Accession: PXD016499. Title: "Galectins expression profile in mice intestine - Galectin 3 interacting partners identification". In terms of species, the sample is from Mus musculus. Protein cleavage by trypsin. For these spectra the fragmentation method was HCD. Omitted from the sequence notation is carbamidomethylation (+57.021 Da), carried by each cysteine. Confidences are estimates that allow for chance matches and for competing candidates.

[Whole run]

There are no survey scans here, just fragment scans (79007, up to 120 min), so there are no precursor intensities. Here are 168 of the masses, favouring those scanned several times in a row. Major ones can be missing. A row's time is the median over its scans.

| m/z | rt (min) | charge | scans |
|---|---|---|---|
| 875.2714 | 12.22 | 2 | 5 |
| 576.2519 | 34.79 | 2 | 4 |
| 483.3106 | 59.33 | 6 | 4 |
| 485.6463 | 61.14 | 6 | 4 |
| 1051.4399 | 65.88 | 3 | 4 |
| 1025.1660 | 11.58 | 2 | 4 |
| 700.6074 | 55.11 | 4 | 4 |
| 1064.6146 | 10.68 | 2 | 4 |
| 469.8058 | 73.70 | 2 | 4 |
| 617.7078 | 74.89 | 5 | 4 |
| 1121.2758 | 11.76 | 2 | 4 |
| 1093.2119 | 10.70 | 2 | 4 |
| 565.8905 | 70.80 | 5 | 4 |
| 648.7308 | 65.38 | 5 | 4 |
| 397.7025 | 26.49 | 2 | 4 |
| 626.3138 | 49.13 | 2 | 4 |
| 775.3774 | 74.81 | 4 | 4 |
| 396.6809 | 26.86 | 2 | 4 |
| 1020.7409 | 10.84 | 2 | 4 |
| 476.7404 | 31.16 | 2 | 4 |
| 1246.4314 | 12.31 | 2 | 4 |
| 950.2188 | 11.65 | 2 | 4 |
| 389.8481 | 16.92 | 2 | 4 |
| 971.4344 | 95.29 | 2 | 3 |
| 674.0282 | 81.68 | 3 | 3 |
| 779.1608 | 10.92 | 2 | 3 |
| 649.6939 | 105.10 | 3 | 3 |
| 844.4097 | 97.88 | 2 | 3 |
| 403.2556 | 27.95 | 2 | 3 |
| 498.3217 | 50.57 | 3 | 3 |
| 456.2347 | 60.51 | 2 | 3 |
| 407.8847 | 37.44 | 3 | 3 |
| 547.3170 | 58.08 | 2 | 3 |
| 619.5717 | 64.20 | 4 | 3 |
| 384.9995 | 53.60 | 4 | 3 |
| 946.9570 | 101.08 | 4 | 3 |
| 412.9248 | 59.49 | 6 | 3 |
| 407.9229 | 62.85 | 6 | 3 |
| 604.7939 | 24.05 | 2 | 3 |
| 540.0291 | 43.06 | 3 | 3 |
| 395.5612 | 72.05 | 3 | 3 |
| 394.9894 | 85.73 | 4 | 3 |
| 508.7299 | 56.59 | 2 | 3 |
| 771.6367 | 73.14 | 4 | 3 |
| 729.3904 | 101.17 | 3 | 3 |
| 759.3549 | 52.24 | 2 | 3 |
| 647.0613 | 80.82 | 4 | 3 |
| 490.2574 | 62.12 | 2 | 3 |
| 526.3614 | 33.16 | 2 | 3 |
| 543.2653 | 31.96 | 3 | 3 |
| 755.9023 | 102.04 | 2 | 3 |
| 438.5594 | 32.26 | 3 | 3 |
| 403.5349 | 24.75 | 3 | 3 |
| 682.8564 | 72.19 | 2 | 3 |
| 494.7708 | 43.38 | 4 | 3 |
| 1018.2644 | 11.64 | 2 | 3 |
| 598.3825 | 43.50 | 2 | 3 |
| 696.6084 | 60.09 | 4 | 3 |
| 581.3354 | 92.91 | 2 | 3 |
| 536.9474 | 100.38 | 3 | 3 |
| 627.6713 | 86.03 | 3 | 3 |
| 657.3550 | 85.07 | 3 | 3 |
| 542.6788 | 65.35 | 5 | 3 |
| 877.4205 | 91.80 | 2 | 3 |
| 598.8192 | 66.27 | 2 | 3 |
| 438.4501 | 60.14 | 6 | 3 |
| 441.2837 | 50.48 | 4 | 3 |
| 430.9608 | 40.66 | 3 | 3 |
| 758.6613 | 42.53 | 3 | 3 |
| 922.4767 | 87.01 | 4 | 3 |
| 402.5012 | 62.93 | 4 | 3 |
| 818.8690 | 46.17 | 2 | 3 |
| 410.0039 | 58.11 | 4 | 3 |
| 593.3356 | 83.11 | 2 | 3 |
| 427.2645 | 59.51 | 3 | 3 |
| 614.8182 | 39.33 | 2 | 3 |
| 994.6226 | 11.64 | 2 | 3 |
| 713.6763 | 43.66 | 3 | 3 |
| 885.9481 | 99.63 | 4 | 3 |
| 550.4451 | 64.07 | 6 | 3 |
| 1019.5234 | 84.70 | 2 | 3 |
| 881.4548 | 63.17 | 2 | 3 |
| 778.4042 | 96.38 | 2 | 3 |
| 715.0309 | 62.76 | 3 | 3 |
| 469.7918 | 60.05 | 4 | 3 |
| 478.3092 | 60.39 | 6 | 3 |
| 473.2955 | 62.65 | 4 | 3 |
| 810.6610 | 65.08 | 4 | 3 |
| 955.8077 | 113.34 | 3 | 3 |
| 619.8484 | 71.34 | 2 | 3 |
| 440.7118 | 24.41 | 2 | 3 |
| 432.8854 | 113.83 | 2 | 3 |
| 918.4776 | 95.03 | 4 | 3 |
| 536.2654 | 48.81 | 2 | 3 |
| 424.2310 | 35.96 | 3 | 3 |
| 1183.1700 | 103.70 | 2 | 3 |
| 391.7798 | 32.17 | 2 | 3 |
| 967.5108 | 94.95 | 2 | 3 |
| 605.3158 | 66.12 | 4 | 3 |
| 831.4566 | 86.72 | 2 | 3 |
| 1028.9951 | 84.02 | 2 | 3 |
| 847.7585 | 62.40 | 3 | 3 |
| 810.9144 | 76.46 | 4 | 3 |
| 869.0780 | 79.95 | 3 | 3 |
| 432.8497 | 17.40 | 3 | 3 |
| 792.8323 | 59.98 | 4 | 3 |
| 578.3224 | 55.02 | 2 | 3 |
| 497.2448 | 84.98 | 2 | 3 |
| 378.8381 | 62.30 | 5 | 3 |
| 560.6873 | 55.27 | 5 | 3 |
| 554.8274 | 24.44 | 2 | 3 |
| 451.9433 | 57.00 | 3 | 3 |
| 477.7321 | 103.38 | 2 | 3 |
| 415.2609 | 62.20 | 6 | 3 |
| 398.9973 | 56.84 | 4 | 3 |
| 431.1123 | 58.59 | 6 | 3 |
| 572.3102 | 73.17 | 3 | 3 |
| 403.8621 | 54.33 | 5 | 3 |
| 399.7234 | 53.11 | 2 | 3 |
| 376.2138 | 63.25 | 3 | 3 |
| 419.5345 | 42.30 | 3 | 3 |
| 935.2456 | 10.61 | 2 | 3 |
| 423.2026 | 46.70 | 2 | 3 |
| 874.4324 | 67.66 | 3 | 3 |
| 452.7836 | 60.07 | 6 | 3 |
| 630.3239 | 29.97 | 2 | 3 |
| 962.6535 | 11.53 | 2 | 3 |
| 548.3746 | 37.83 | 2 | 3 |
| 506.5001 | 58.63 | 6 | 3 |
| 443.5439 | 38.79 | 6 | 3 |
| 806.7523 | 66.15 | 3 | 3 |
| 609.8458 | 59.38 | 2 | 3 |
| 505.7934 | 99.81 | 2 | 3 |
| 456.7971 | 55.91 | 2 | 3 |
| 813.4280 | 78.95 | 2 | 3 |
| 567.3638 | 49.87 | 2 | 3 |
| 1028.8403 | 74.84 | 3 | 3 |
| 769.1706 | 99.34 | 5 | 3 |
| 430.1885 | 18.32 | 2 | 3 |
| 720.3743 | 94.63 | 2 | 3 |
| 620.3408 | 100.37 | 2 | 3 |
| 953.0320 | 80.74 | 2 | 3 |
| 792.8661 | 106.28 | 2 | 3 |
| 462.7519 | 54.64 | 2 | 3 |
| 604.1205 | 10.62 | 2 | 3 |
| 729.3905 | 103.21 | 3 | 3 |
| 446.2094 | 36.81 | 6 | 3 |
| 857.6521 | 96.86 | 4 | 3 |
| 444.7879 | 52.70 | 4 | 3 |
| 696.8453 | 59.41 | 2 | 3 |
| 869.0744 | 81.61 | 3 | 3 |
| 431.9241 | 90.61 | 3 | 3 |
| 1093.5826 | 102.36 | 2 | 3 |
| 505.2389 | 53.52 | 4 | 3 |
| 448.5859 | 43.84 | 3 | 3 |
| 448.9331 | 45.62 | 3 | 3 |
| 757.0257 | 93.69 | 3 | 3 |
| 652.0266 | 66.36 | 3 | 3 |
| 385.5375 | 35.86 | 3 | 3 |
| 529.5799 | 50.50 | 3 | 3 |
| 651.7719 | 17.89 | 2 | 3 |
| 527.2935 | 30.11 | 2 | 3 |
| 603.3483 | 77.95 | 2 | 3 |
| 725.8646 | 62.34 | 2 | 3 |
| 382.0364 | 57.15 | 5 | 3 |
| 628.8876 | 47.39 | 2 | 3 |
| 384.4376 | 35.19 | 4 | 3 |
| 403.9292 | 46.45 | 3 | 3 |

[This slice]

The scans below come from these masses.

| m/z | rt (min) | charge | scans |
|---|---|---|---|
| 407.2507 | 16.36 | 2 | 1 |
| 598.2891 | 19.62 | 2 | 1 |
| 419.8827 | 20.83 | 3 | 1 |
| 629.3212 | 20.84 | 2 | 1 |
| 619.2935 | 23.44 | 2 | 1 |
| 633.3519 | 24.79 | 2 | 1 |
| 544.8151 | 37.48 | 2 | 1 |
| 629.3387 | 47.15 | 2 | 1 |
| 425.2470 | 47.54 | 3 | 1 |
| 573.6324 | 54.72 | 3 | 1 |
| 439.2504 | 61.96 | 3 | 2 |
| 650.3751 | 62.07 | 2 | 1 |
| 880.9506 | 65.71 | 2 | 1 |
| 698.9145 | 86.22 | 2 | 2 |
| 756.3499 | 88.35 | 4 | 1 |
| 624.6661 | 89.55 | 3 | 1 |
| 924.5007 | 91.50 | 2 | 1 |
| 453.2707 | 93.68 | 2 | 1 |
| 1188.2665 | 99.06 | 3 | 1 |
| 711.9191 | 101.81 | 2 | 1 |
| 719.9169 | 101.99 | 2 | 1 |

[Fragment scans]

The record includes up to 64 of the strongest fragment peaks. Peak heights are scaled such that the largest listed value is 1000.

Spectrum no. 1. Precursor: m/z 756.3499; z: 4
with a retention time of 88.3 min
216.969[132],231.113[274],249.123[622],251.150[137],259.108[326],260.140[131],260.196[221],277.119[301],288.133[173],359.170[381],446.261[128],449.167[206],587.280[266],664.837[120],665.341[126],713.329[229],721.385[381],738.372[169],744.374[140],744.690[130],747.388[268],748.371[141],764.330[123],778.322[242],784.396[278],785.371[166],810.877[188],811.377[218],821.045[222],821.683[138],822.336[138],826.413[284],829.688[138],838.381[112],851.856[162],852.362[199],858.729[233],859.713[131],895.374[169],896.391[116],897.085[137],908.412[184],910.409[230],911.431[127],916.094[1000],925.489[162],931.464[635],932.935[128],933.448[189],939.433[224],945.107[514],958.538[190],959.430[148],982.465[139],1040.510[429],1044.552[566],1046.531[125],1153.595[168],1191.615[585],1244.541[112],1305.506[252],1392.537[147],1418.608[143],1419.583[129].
Putative peptide: (ac)-FSGDLDDQTCREDLHFLFSNHGEIK
Confidence: 0.75
Annotation:
y2 260.196
y4 446.261
y7 784.396
y8 931.464
y9 1044.552
y10 1191.615
y11++ 664.837
y12++ 721.385
y18+++ 744.374
y20+++ 821.045
y21+++ 858.729
y22+++ 897.085
y23+++ 916.094
y24+++ 945.107
b2 277.119
b4 449.167
b21+++ 859.713
b24+++ 959.430
b2-H2O 259.108
a2 249.123
int. LH 251.150
y11++ M+1 665.341

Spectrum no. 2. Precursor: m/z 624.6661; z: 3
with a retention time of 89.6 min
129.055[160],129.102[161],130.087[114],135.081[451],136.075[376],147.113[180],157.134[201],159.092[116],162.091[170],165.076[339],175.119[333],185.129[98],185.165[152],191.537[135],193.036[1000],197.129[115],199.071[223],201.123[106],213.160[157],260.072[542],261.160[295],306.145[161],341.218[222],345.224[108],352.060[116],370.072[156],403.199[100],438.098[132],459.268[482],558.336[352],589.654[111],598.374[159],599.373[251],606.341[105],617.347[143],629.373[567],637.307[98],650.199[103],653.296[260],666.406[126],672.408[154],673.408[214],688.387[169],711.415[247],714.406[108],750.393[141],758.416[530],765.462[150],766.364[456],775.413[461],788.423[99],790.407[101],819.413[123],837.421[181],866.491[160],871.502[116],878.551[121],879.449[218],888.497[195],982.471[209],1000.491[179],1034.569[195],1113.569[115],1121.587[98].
Putative peptide: unknown

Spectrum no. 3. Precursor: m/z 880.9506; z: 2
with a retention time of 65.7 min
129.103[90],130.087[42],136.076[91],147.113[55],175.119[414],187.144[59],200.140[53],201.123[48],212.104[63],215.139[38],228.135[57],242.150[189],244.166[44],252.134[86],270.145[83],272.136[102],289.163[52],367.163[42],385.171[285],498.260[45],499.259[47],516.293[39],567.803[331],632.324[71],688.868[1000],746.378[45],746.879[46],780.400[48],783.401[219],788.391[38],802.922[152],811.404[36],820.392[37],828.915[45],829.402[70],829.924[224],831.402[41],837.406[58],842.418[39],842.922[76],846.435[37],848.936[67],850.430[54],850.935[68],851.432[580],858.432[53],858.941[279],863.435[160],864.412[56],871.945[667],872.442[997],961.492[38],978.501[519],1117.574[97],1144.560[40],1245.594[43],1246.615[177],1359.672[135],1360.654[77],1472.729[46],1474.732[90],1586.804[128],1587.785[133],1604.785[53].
Putative peptide: (ac)-NLDIERPTYTNLNR
Confidence: 0.80
Annotation:
y1 175.119
y2 289.163
y4 516.293
y6 780.400
y8 978.501
y9++ 567.803
y10++ 632.324
y11++ 688.868
y12++ 746.378
y13++ 802.922
b2 270.145
b3 385.171
b4 498.260
b6 783.401
b9 1144.560
b10 1245.594
b11 1359.672
b12 1472.729
b13 1586.804
y2-NH3 272.136
y4-NH3 499.259
y7-NH3 864.412
y9-NH3 1117.574
y10-NH3 1246.615
y12-NH3 1474.732
b2-H2O 252.134
b3-H2O 367.163
b7-NH3 863.435
a2 242.150
precursor-H2O++ 871.945
precursor-NH3++ 872.442
int. NL-CO 200.140
int. NL 228.135
imm. Y 136.076
y12++ M+1 746.879

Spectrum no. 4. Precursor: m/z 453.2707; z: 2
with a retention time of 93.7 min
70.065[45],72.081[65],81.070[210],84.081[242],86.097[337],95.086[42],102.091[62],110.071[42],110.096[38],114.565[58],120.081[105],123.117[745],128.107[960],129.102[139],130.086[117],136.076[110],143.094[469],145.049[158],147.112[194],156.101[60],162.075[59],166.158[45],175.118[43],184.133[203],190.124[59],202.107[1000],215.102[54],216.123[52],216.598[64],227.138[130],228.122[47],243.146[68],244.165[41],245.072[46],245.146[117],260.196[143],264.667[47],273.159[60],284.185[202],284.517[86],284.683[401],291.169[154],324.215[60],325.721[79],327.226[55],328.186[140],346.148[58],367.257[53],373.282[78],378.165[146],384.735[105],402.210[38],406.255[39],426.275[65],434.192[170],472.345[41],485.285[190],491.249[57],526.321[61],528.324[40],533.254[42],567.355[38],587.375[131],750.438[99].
Putative peptide: (ac)-LYDVLIK
Confidence: 0.75
Annotation:
y1 147.112
y2 260.196
y3 373.282
y4 472.345
y5 587.375
y6 750.438
b1 156.101
b3 434.192
b4 533.254
y1-H2O 129.102
y1-NH3 130.086
a1 128.107
a2 291.169
int. DVL 328.186
int. YDV 378.165
int. YDVL 491.249
imm. V 72.081
imm. K-NH3 84.081
imm. L/I 86.097
imm. Y 136.076

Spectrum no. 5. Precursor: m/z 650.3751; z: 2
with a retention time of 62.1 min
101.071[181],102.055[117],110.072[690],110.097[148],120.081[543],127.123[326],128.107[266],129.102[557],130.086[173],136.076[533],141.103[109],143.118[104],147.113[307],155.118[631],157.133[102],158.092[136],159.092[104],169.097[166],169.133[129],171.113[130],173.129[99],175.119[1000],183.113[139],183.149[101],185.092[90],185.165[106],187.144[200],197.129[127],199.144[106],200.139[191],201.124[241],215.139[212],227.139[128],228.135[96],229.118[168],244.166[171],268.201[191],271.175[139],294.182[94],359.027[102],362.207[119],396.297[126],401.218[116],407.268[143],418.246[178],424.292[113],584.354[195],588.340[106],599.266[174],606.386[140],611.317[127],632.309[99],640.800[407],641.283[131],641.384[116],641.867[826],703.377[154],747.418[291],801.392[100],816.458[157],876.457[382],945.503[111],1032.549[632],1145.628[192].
Putative peptide: (+26)-KLGVEYGPAAIR
Confidence: 0.85
Annotation:
y1 175.119
y6 584.354
y7 747.418
y8 876.457
y10 1032.549
y11 1145.628
b1 155.118
b2 268.201
b4 424.292
y1-NH3 158.092
y2-NH3 271.175
b4-NH3 407.268
a1 127.123
a4 396.297
precursor-NH3++ 641.867
int. PA-CO 141.103
int. LG-CO 143.118
int. PA 169.097
int. LG 171.113
int. VE-CO 201.124
int. VE 229.118
imm. E 102.055
imm. Y 136.076

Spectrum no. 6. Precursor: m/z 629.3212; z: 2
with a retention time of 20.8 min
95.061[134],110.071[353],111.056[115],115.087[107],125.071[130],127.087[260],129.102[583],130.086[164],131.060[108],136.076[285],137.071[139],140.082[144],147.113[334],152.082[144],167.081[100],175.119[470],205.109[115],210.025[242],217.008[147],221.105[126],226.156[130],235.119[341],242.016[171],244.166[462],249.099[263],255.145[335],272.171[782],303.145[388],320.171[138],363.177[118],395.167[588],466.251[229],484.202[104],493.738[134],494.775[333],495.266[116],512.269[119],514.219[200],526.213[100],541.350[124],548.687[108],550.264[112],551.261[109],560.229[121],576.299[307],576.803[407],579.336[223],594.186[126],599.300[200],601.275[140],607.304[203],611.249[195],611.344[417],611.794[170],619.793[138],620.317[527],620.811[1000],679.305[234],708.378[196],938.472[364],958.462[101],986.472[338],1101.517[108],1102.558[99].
Putative peptide: YRTEELGHPR
Confidence: 0.99
Annotation:
y1 175.119
y2 272.171
y4 466.251
y5 579.336
y6 708.378
y8 938.472
b2 320.171
b4 550.264
b5 679.305
b8 986.472
b8++ 493.738
y2-NH3 255.145
b2-NH3 303.145
precursor-H2O++ 620.317
precursor-NH3++ 620.811
imm. H 110.071
imm. Y 136.076

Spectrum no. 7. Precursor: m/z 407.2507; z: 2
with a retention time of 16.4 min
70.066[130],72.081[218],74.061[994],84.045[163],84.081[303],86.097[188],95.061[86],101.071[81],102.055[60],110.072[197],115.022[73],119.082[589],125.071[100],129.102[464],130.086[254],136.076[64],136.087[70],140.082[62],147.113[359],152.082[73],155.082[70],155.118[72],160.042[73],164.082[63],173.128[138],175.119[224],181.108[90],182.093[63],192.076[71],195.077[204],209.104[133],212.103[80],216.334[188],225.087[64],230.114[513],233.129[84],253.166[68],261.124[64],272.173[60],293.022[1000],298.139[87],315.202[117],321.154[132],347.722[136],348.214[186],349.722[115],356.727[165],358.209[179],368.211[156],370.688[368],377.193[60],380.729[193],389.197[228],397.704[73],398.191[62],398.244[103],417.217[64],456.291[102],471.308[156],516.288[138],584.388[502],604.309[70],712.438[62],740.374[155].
Putative peptide: TQIRPAK
Confidence: 0.99
Annotation:
y1 147.113
y3 315.202
y4 471.308
y5 584.388
y6++ 356.727
b2 230.114
y1-H2O 129.102
y1-NH3 130.086
y6-NH3++ 348.214
b2-H2O 212.103
a1 74.061
precursor-H2O++ 398.244
imm. P 70.066
imm. Q-NH3 84.045
imm. K-NH3 84.081
imm. L/I 86.097
imm. Q 101.071

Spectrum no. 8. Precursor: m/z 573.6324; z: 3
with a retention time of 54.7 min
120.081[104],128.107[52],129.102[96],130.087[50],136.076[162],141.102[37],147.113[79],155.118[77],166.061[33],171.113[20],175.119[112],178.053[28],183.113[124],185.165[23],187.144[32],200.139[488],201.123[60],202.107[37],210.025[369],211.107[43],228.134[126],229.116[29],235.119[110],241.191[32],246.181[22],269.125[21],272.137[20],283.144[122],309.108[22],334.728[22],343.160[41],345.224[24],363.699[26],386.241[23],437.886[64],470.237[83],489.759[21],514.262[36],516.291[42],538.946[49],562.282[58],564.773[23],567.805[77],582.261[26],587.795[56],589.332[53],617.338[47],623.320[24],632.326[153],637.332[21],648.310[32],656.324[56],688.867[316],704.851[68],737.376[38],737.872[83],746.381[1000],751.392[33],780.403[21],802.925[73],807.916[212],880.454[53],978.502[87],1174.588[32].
Putative peptide: NLDIERPTYTNLNR
Confidence: 0.99
Annotation:
y1 175.119
y4 516.291
y5 617.338
y6 780.403
y8 978.502
y8++ 489.759
y9++ 567.805
y10++ 632.326
y11++ 688.867
y12++ 746.381
y13++ 802.925
b2 228.134
b3 343.160
y2-NH3 272.137
y10-H2O++ 623.320
y12-H2O++ 737.376
y12-NH3++ 737.872
b2-NH3 211.107
a2 200.139
int. DIER 514.262
imm. Y 136.076

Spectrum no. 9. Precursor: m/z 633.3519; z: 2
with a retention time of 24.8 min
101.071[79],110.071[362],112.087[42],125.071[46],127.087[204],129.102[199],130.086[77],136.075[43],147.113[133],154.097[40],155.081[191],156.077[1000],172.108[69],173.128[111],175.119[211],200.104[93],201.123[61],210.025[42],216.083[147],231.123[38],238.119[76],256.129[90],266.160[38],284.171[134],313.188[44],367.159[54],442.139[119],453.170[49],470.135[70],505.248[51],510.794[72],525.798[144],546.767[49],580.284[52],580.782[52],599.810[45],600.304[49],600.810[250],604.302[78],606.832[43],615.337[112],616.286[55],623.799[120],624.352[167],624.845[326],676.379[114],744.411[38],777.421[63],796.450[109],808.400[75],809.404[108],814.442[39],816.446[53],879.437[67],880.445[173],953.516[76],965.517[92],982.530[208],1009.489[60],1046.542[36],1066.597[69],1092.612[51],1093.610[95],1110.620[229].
Putative peptide: QALSLRPTDKH
Confidence: 0.90
Annotation:
y1 156.077
y2 284.171
y8 953.516
y9 1066.597
b2 200.104
b3 313.188
b9 982.530
b10 1110.620
y2-H2O 266.160
b10-H2O 1092.612
a1 101.071
a2 172.108
int. LS-CO 173.128
int. LS 201.123
imm. H 110.071
imm. R-NH3 112.087

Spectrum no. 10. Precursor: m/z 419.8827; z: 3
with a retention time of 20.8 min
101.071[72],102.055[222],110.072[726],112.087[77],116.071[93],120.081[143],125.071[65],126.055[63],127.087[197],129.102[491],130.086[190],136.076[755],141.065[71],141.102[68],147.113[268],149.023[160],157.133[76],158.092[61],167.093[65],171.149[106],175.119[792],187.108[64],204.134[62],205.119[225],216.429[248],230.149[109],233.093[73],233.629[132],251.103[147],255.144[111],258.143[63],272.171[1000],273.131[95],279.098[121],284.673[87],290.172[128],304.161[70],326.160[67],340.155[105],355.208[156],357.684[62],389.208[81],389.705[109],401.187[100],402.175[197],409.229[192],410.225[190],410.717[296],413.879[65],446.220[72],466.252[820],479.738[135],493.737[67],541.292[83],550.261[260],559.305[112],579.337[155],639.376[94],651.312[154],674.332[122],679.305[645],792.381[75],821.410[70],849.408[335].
The same neutral mass as scan 6, at another charge and at about the same time. The peaks in common include that scan's b4, b5, b8++, y1, y2, y4 and y5.
Putative peptide: YRTEELGHPR
Confidence: 0.99
Annotation:
y1 175.119
y2 272.171
y3 409.229
y3++ 205.119
y4 466.252
y4++ 233.629
y5 579.337
y5++ 290.172
b4 550.261
b5 679.305
b5++ 340.155
b6 792.381
b7 849.408
b8++ 493.737
y1-NH3 158.092
y2-NH3 255.144
a5 651.312
a7 821.410
precursor-H2O+++ 413.879
imm. E 102.055
imm. H 110.072
imm. R-NH3 112.087
imm. Y 136.076

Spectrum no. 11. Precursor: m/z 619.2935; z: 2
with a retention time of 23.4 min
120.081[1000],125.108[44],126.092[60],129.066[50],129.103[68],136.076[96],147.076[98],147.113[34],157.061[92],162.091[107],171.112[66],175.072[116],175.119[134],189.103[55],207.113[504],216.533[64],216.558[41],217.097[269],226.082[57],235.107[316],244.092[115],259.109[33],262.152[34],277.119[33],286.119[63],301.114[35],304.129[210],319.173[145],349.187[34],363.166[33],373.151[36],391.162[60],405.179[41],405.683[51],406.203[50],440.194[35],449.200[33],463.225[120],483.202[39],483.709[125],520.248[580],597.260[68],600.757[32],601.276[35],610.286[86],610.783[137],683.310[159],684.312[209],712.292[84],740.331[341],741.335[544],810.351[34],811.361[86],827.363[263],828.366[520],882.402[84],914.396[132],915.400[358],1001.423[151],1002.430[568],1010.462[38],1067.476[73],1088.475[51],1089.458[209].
Putative peptide: (ac)-KGQAVDYDGSR
Confidence: 0.35
Annotation:
y1 175.119
y2 262.152
y3 319.173
y5 597.260
y6 712.292
y7 811.361
y8 882.402
y9 1010.462
y10 1067.476
b1 171.112
precursor-H2O++ 610.286
precursor-NH3++ 610.783
imm. Y 136.076

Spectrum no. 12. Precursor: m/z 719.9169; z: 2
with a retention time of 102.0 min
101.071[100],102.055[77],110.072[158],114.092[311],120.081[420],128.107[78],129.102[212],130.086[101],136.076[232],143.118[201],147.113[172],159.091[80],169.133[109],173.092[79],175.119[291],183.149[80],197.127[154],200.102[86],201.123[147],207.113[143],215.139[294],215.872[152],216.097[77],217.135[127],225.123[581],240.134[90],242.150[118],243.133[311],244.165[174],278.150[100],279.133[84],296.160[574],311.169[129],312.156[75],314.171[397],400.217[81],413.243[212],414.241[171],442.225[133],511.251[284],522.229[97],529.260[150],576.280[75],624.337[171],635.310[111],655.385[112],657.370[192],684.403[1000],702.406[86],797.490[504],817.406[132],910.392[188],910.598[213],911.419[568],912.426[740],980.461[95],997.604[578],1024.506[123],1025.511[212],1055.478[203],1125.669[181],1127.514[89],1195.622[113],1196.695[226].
Putative peptide: (ac)-VTAQSIIPGILER
Confidence: 0.90
Annotation:
y1 175.119
y6 684.403
y7 797.490
y9 997.604
y10 1125.669
y11 1196.695
b2 243.133
b3 314.171
b4 442.225
b5 529.260
y3-NH3 400.217
b2-H2O 225.123
b3-H2O 296.160
b5-H2O 511.251
b6-H2O 624.337
a1 114.092
a2 215.139
int. TA 173.092
int. AQ 200.102
int. SI 201.123
int. QS 216.097
imm. Q 101.071
imm. E 102.055

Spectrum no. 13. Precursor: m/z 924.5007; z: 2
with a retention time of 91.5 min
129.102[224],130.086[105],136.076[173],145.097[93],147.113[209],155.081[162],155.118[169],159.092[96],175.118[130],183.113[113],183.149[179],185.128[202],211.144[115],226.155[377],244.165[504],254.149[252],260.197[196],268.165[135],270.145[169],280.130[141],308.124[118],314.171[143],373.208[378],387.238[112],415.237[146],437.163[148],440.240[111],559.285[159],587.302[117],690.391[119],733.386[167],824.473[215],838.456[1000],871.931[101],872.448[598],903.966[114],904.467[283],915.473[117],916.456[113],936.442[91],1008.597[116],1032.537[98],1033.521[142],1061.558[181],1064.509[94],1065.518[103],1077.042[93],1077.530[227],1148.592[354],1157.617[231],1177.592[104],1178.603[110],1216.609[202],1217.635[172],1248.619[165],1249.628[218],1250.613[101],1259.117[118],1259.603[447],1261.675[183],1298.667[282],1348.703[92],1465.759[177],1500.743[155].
Putative peptide: TAPLGFISHSFSLTELK
Confidence: 0.99
Annotation:
y1 147.113
y2 260.197
y9 1061.558
y10 1148.592
y11 1261.675
y13 1465.759
y13++ 733.386
y15++ 838.456
b3 270.145
y1-H2O 129.102
y1-NH3 130.086
b2-H2O 155.081
a2 145.097
int. PLG 268.165

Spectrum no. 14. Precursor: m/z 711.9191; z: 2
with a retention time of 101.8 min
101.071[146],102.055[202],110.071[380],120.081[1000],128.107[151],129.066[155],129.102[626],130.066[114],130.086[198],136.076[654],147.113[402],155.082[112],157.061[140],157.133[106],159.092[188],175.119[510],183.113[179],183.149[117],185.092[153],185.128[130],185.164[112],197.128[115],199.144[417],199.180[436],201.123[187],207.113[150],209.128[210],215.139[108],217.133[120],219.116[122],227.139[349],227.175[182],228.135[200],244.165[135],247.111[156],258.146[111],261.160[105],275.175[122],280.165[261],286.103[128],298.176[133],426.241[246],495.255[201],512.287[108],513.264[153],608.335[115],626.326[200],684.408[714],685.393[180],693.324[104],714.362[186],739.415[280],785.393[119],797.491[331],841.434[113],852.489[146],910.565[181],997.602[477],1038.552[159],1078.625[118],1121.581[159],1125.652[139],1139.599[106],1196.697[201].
Relative to scan 12, the neutral mass is about 16.00 Da lighter. Recurring here: that scan's y1, y6, y7, y9, y10 and y11. Shifted by that mass: scan 12's b2 to 227.139, b3 to 298.176, b5 to 513.264.
Putative peptide: (+26)-VTAQSIIPGILER
Confidence: 0.85
Annotation:
y1 175.119
y6 684.408
y7 797.491
y8 910.565
y9 997.602
y10 1125.652
y11 1196.697
b2 227.139
b3 298.176
b4 426.241
b5 513.264
b2-H2O 209.128
b3-H2O 280.165
b5-H2O 495.255
b6-H2O 608.335
a2 199.144
imm. Q 101.071
imm. E 102.055

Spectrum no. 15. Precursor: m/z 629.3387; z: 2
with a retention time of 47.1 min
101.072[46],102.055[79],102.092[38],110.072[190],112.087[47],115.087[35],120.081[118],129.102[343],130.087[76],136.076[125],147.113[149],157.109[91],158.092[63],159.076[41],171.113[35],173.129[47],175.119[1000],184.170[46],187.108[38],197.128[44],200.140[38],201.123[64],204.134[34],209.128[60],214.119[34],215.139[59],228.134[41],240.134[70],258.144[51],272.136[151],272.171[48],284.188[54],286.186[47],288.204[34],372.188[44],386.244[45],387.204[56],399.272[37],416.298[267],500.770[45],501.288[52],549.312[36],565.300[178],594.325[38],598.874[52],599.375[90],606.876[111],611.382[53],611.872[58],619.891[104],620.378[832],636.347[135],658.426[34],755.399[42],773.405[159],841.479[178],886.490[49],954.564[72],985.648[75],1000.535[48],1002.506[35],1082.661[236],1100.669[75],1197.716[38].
Putative peptide: ASVNLHSFQVR
Confidence: 0.99
Annotation:
y1 175.119
y4 549.312
y5 636.347
y6 773.405
y6++ 387.204
y7 886.490
y8 1000.535
y8++ 500.770
b2 159.076
b3 258.144
b4 372.188
y1-H2O 157.109
y1-NH3 158.092
y6-H2O 755.399
b3-H2O 240.134
imm. Q 101.072
imm. H 110.072
imm. R-NH3 112.087
imm. F 120.081

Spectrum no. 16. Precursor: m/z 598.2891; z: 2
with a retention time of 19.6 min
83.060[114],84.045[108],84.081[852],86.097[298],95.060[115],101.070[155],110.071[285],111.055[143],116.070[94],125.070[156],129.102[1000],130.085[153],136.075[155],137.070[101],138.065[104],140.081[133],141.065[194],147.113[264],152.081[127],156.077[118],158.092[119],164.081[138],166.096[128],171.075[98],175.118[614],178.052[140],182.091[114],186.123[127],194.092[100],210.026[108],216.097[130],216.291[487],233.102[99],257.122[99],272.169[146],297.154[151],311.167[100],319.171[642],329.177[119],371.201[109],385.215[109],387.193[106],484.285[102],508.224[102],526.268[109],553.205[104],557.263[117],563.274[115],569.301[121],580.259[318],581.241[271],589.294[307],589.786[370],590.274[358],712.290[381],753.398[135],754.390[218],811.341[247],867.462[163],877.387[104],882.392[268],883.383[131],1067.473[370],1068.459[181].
Putative peptide: KGQAVDYDGSR
Confidence: 0.99
Annotation:
y1 175.118
y3 319.171
y6 712.290
y8 882.392
y10 1067.473
b2 186.123
b4 385.215
b5 484.285
y1-NH3 158.092
b3-NH3 297.154
int. GQA 257.122
imm. Q-NH3 84.045
imm. K-NH3 84.081
imm. Q 101.070
imm. Y 136.075

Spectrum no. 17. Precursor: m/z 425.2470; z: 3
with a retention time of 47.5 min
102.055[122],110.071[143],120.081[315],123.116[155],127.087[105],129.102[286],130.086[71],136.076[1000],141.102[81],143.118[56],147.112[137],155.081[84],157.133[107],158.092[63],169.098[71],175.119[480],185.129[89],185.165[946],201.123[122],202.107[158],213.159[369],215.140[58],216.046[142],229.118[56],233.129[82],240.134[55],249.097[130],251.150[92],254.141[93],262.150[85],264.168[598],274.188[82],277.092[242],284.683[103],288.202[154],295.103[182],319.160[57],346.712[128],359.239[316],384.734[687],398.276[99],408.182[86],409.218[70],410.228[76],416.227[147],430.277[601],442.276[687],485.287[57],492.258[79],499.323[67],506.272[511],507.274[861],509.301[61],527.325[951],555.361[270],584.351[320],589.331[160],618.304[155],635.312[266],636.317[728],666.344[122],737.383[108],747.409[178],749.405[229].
Compared with scan 5, the neutral mass is about 26.02 Da lighter. The peaks in common include scan 5's y1 and y6. Moved by the same mass: scan 5's b4 to 398.276.
Putative peptide: KLGVEYGPAAIR
Confidence: 0.99
Annotation:
y1 175.119
y2 288.202
y3 359.239
y4 430.277
y6 584.351
b4 398.276
b5 527.325
b5++ 264.168
b7 747.409
y1-NH3 158.092
b3-H2O++ 141.102
b5-H2O 509.301
a5 499.323
int. PAA 240.134
imm. E 102.055
imm. Y 136.076

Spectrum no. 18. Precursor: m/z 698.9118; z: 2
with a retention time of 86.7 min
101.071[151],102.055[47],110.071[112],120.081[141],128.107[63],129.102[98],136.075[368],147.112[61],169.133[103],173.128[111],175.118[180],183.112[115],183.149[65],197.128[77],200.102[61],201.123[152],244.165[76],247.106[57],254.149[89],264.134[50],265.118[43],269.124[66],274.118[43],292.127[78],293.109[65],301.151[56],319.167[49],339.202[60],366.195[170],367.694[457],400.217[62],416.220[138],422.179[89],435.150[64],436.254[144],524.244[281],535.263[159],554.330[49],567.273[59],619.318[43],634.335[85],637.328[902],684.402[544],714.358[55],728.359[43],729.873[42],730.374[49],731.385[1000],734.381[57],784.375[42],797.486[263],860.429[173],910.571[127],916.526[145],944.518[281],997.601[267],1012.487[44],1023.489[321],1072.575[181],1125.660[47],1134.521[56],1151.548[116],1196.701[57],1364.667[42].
Relative to scan 14, this peptide measures about 26.01 Da lighter. Shared peaks include scan 14's y1, y6, y7, y8, y9, y10 and y11. Moved by the same mass: scan 14's b2 to 201.123, b4 to 400.217.
Putative peptide: VTAQSIIPGILER
Confidence: 0.99
Annotation:
y1 175.118
y6 684.402
y7 797.486
y8 910.571
y9 997.601
y10 1125.660
y11 1196.701
b2 201.123
b4 400.217
y10-H2O++ 554.330
b2-H2O 183.112
b3-H2O 254.149
a2 173.128
a3 244.165
int. TAQ 301.151
imm. Q 101.071
imm. E 102.055

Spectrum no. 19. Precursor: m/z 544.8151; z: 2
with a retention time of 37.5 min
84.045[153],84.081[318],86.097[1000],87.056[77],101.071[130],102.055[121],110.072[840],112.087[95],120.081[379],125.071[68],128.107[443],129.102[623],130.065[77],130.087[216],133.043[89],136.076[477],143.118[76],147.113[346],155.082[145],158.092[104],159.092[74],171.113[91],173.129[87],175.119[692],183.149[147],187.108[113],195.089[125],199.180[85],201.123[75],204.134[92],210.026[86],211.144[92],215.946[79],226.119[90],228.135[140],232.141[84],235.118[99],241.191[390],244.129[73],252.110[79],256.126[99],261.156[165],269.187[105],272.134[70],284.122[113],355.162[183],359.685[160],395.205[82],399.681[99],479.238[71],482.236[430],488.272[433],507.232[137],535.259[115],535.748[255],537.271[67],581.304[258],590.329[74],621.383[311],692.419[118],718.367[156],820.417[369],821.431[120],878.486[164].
Putative peptide: LPGEAPVIHR
Confidence: 0.99
Annotation:
y1 175.119
y5 621.383
y6 692.419
y8 878.486
y9++ 488.272
b2 211.144
y1-NH3 158.092
a2 183.149
int. PGE 284.122
int. PGEA 355.162
imm. E-H2O 84.045
imm. L/I 86.097
imm. E 102.055
imm. H 110.072
imm. R-NH3 112.087

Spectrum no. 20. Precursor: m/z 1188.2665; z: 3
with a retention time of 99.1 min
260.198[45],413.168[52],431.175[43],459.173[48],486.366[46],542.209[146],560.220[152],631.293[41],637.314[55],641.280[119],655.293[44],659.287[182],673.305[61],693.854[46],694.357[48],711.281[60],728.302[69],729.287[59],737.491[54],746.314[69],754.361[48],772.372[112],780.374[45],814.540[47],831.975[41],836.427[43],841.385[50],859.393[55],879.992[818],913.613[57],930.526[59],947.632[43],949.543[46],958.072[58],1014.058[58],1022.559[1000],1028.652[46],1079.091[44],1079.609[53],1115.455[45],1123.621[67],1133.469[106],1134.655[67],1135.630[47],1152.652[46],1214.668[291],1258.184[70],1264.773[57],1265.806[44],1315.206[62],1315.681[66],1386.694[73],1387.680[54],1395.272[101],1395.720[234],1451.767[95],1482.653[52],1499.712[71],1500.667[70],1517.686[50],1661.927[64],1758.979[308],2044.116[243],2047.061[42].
Putative peptide: VEDDTVICNSPSSIPSTPPGQDHVDVSIQLLLK selected as M+2
Confidence: 0.99
Annotation:
y2 260.198
y4 486.366
y7 814.540
y8 913.613
y9 1028.652
y11 1264.773
y15 1661.927
y16 1758.979
y16++ 879.992
y17++ 930.526
y19 2044.116
y19++ 1022.559
y20++ 1079.091
y23++ 1214.668
y24++ 1258.184
y25++ 1315.206
y27++ 1451.767
b4 459.173
b5 560.220
b6 659.287
b7 772.372
b10 1133.469
b14 1517.686
y19-NH3++ 1014.058
y26-NH3++ 1386.694
b5-H2O 542.209
b6-H2O 641.280
b7-H2O 754.361
b10-H2O 1115.455
b14-NH3 1500.667
a4 431.175
a6 631.293

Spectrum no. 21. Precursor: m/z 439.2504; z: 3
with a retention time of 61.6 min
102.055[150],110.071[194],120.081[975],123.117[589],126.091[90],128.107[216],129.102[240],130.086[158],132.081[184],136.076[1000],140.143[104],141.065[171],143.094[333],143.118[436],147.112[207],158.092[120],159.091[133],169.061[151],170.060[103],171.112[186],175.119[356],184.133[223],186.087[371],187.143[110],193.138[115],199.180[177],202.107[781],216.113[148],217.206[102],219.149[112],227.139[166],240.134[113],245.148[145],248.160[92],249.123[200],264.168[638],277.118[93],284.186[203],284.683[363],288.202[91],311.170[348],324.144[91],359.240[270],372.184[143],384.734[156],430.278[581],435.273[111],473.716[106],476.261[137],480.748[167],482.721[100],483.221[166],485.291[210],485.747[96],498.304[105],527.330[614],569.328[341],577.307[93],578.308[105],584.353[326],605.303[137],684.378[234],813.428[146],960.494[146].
Relative to scan 17, the neutral mass is about 42.01 Da heavier. The peaks in common include scan 17's y1, y2, y3, y4 and y6. Shifted by that mass: that scan's b5 to 569.328.
Putative peptide: (ac)-KLGVEYGPAAIR
Confidence: 0.80
Annotation:
y1 175.119
y2 288.202
y3 359.240
y4 430.278
y5 527.330
y5++ 264.168
y6 584.353
b1 171.112
b5 569.328
y1-NH3 158.092
a1 143.118
int. PAA 240.134
imm. E 102.055
imm. Y 136.076

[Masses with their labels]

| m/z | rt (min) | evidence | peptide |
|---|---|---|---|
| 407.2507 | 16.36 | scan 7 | TQIRPAK |
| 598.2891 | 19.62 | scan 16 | KGQAVDYDGSR |
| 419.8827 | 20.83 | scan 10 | YRTEELGHPR |
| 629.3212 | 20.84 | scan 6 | YRTEELGHPR |
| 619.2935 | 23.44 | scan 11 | (ac)-KGQAVDYDGSR (only a guess) |
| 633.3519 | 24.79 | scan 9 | QALSLRPTDKH |
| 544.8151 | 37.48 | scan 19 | LPGEAPVIHR |
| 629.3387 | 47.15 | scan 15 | ASVNLHSFQVR |
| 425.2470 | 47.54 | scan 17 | KLGVEYGPAAIR |
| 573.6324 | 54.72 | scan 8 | NLDIERPTYTNLNR |
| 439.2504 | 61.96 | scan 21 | (ac)-KLGVEYGPAAIR (uncertain) |
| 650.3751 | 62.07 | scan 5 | (+26)-KLGVEYGPAAIR |
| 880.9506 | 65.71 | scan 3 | (ac)-NLDIERPTYTNLNR (uncertain) |
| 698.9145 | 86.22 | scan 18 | VTAQSIIPGILER |
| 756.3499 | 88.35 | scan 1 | (ac)-FSGDLDDQTCREDLHFLFSNHGEIK (uncertain) |
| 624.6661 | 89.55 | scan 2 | unassigned |
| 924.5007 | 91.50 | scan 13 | TAPLGFISHSFSLTELK |
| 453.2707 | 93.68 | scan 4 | (ac)-LYDVLIK (uncertain) |
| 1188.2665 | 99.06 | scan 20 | VEDDTVICNSPSSIPSTPPGQDHVDVSIQLLLK selected as M+2 |
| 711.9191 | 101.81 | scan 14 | (+26)-VTAQSIIPGILER |
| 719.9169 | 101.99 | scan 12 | (ac)-VTAQSIIPGILER |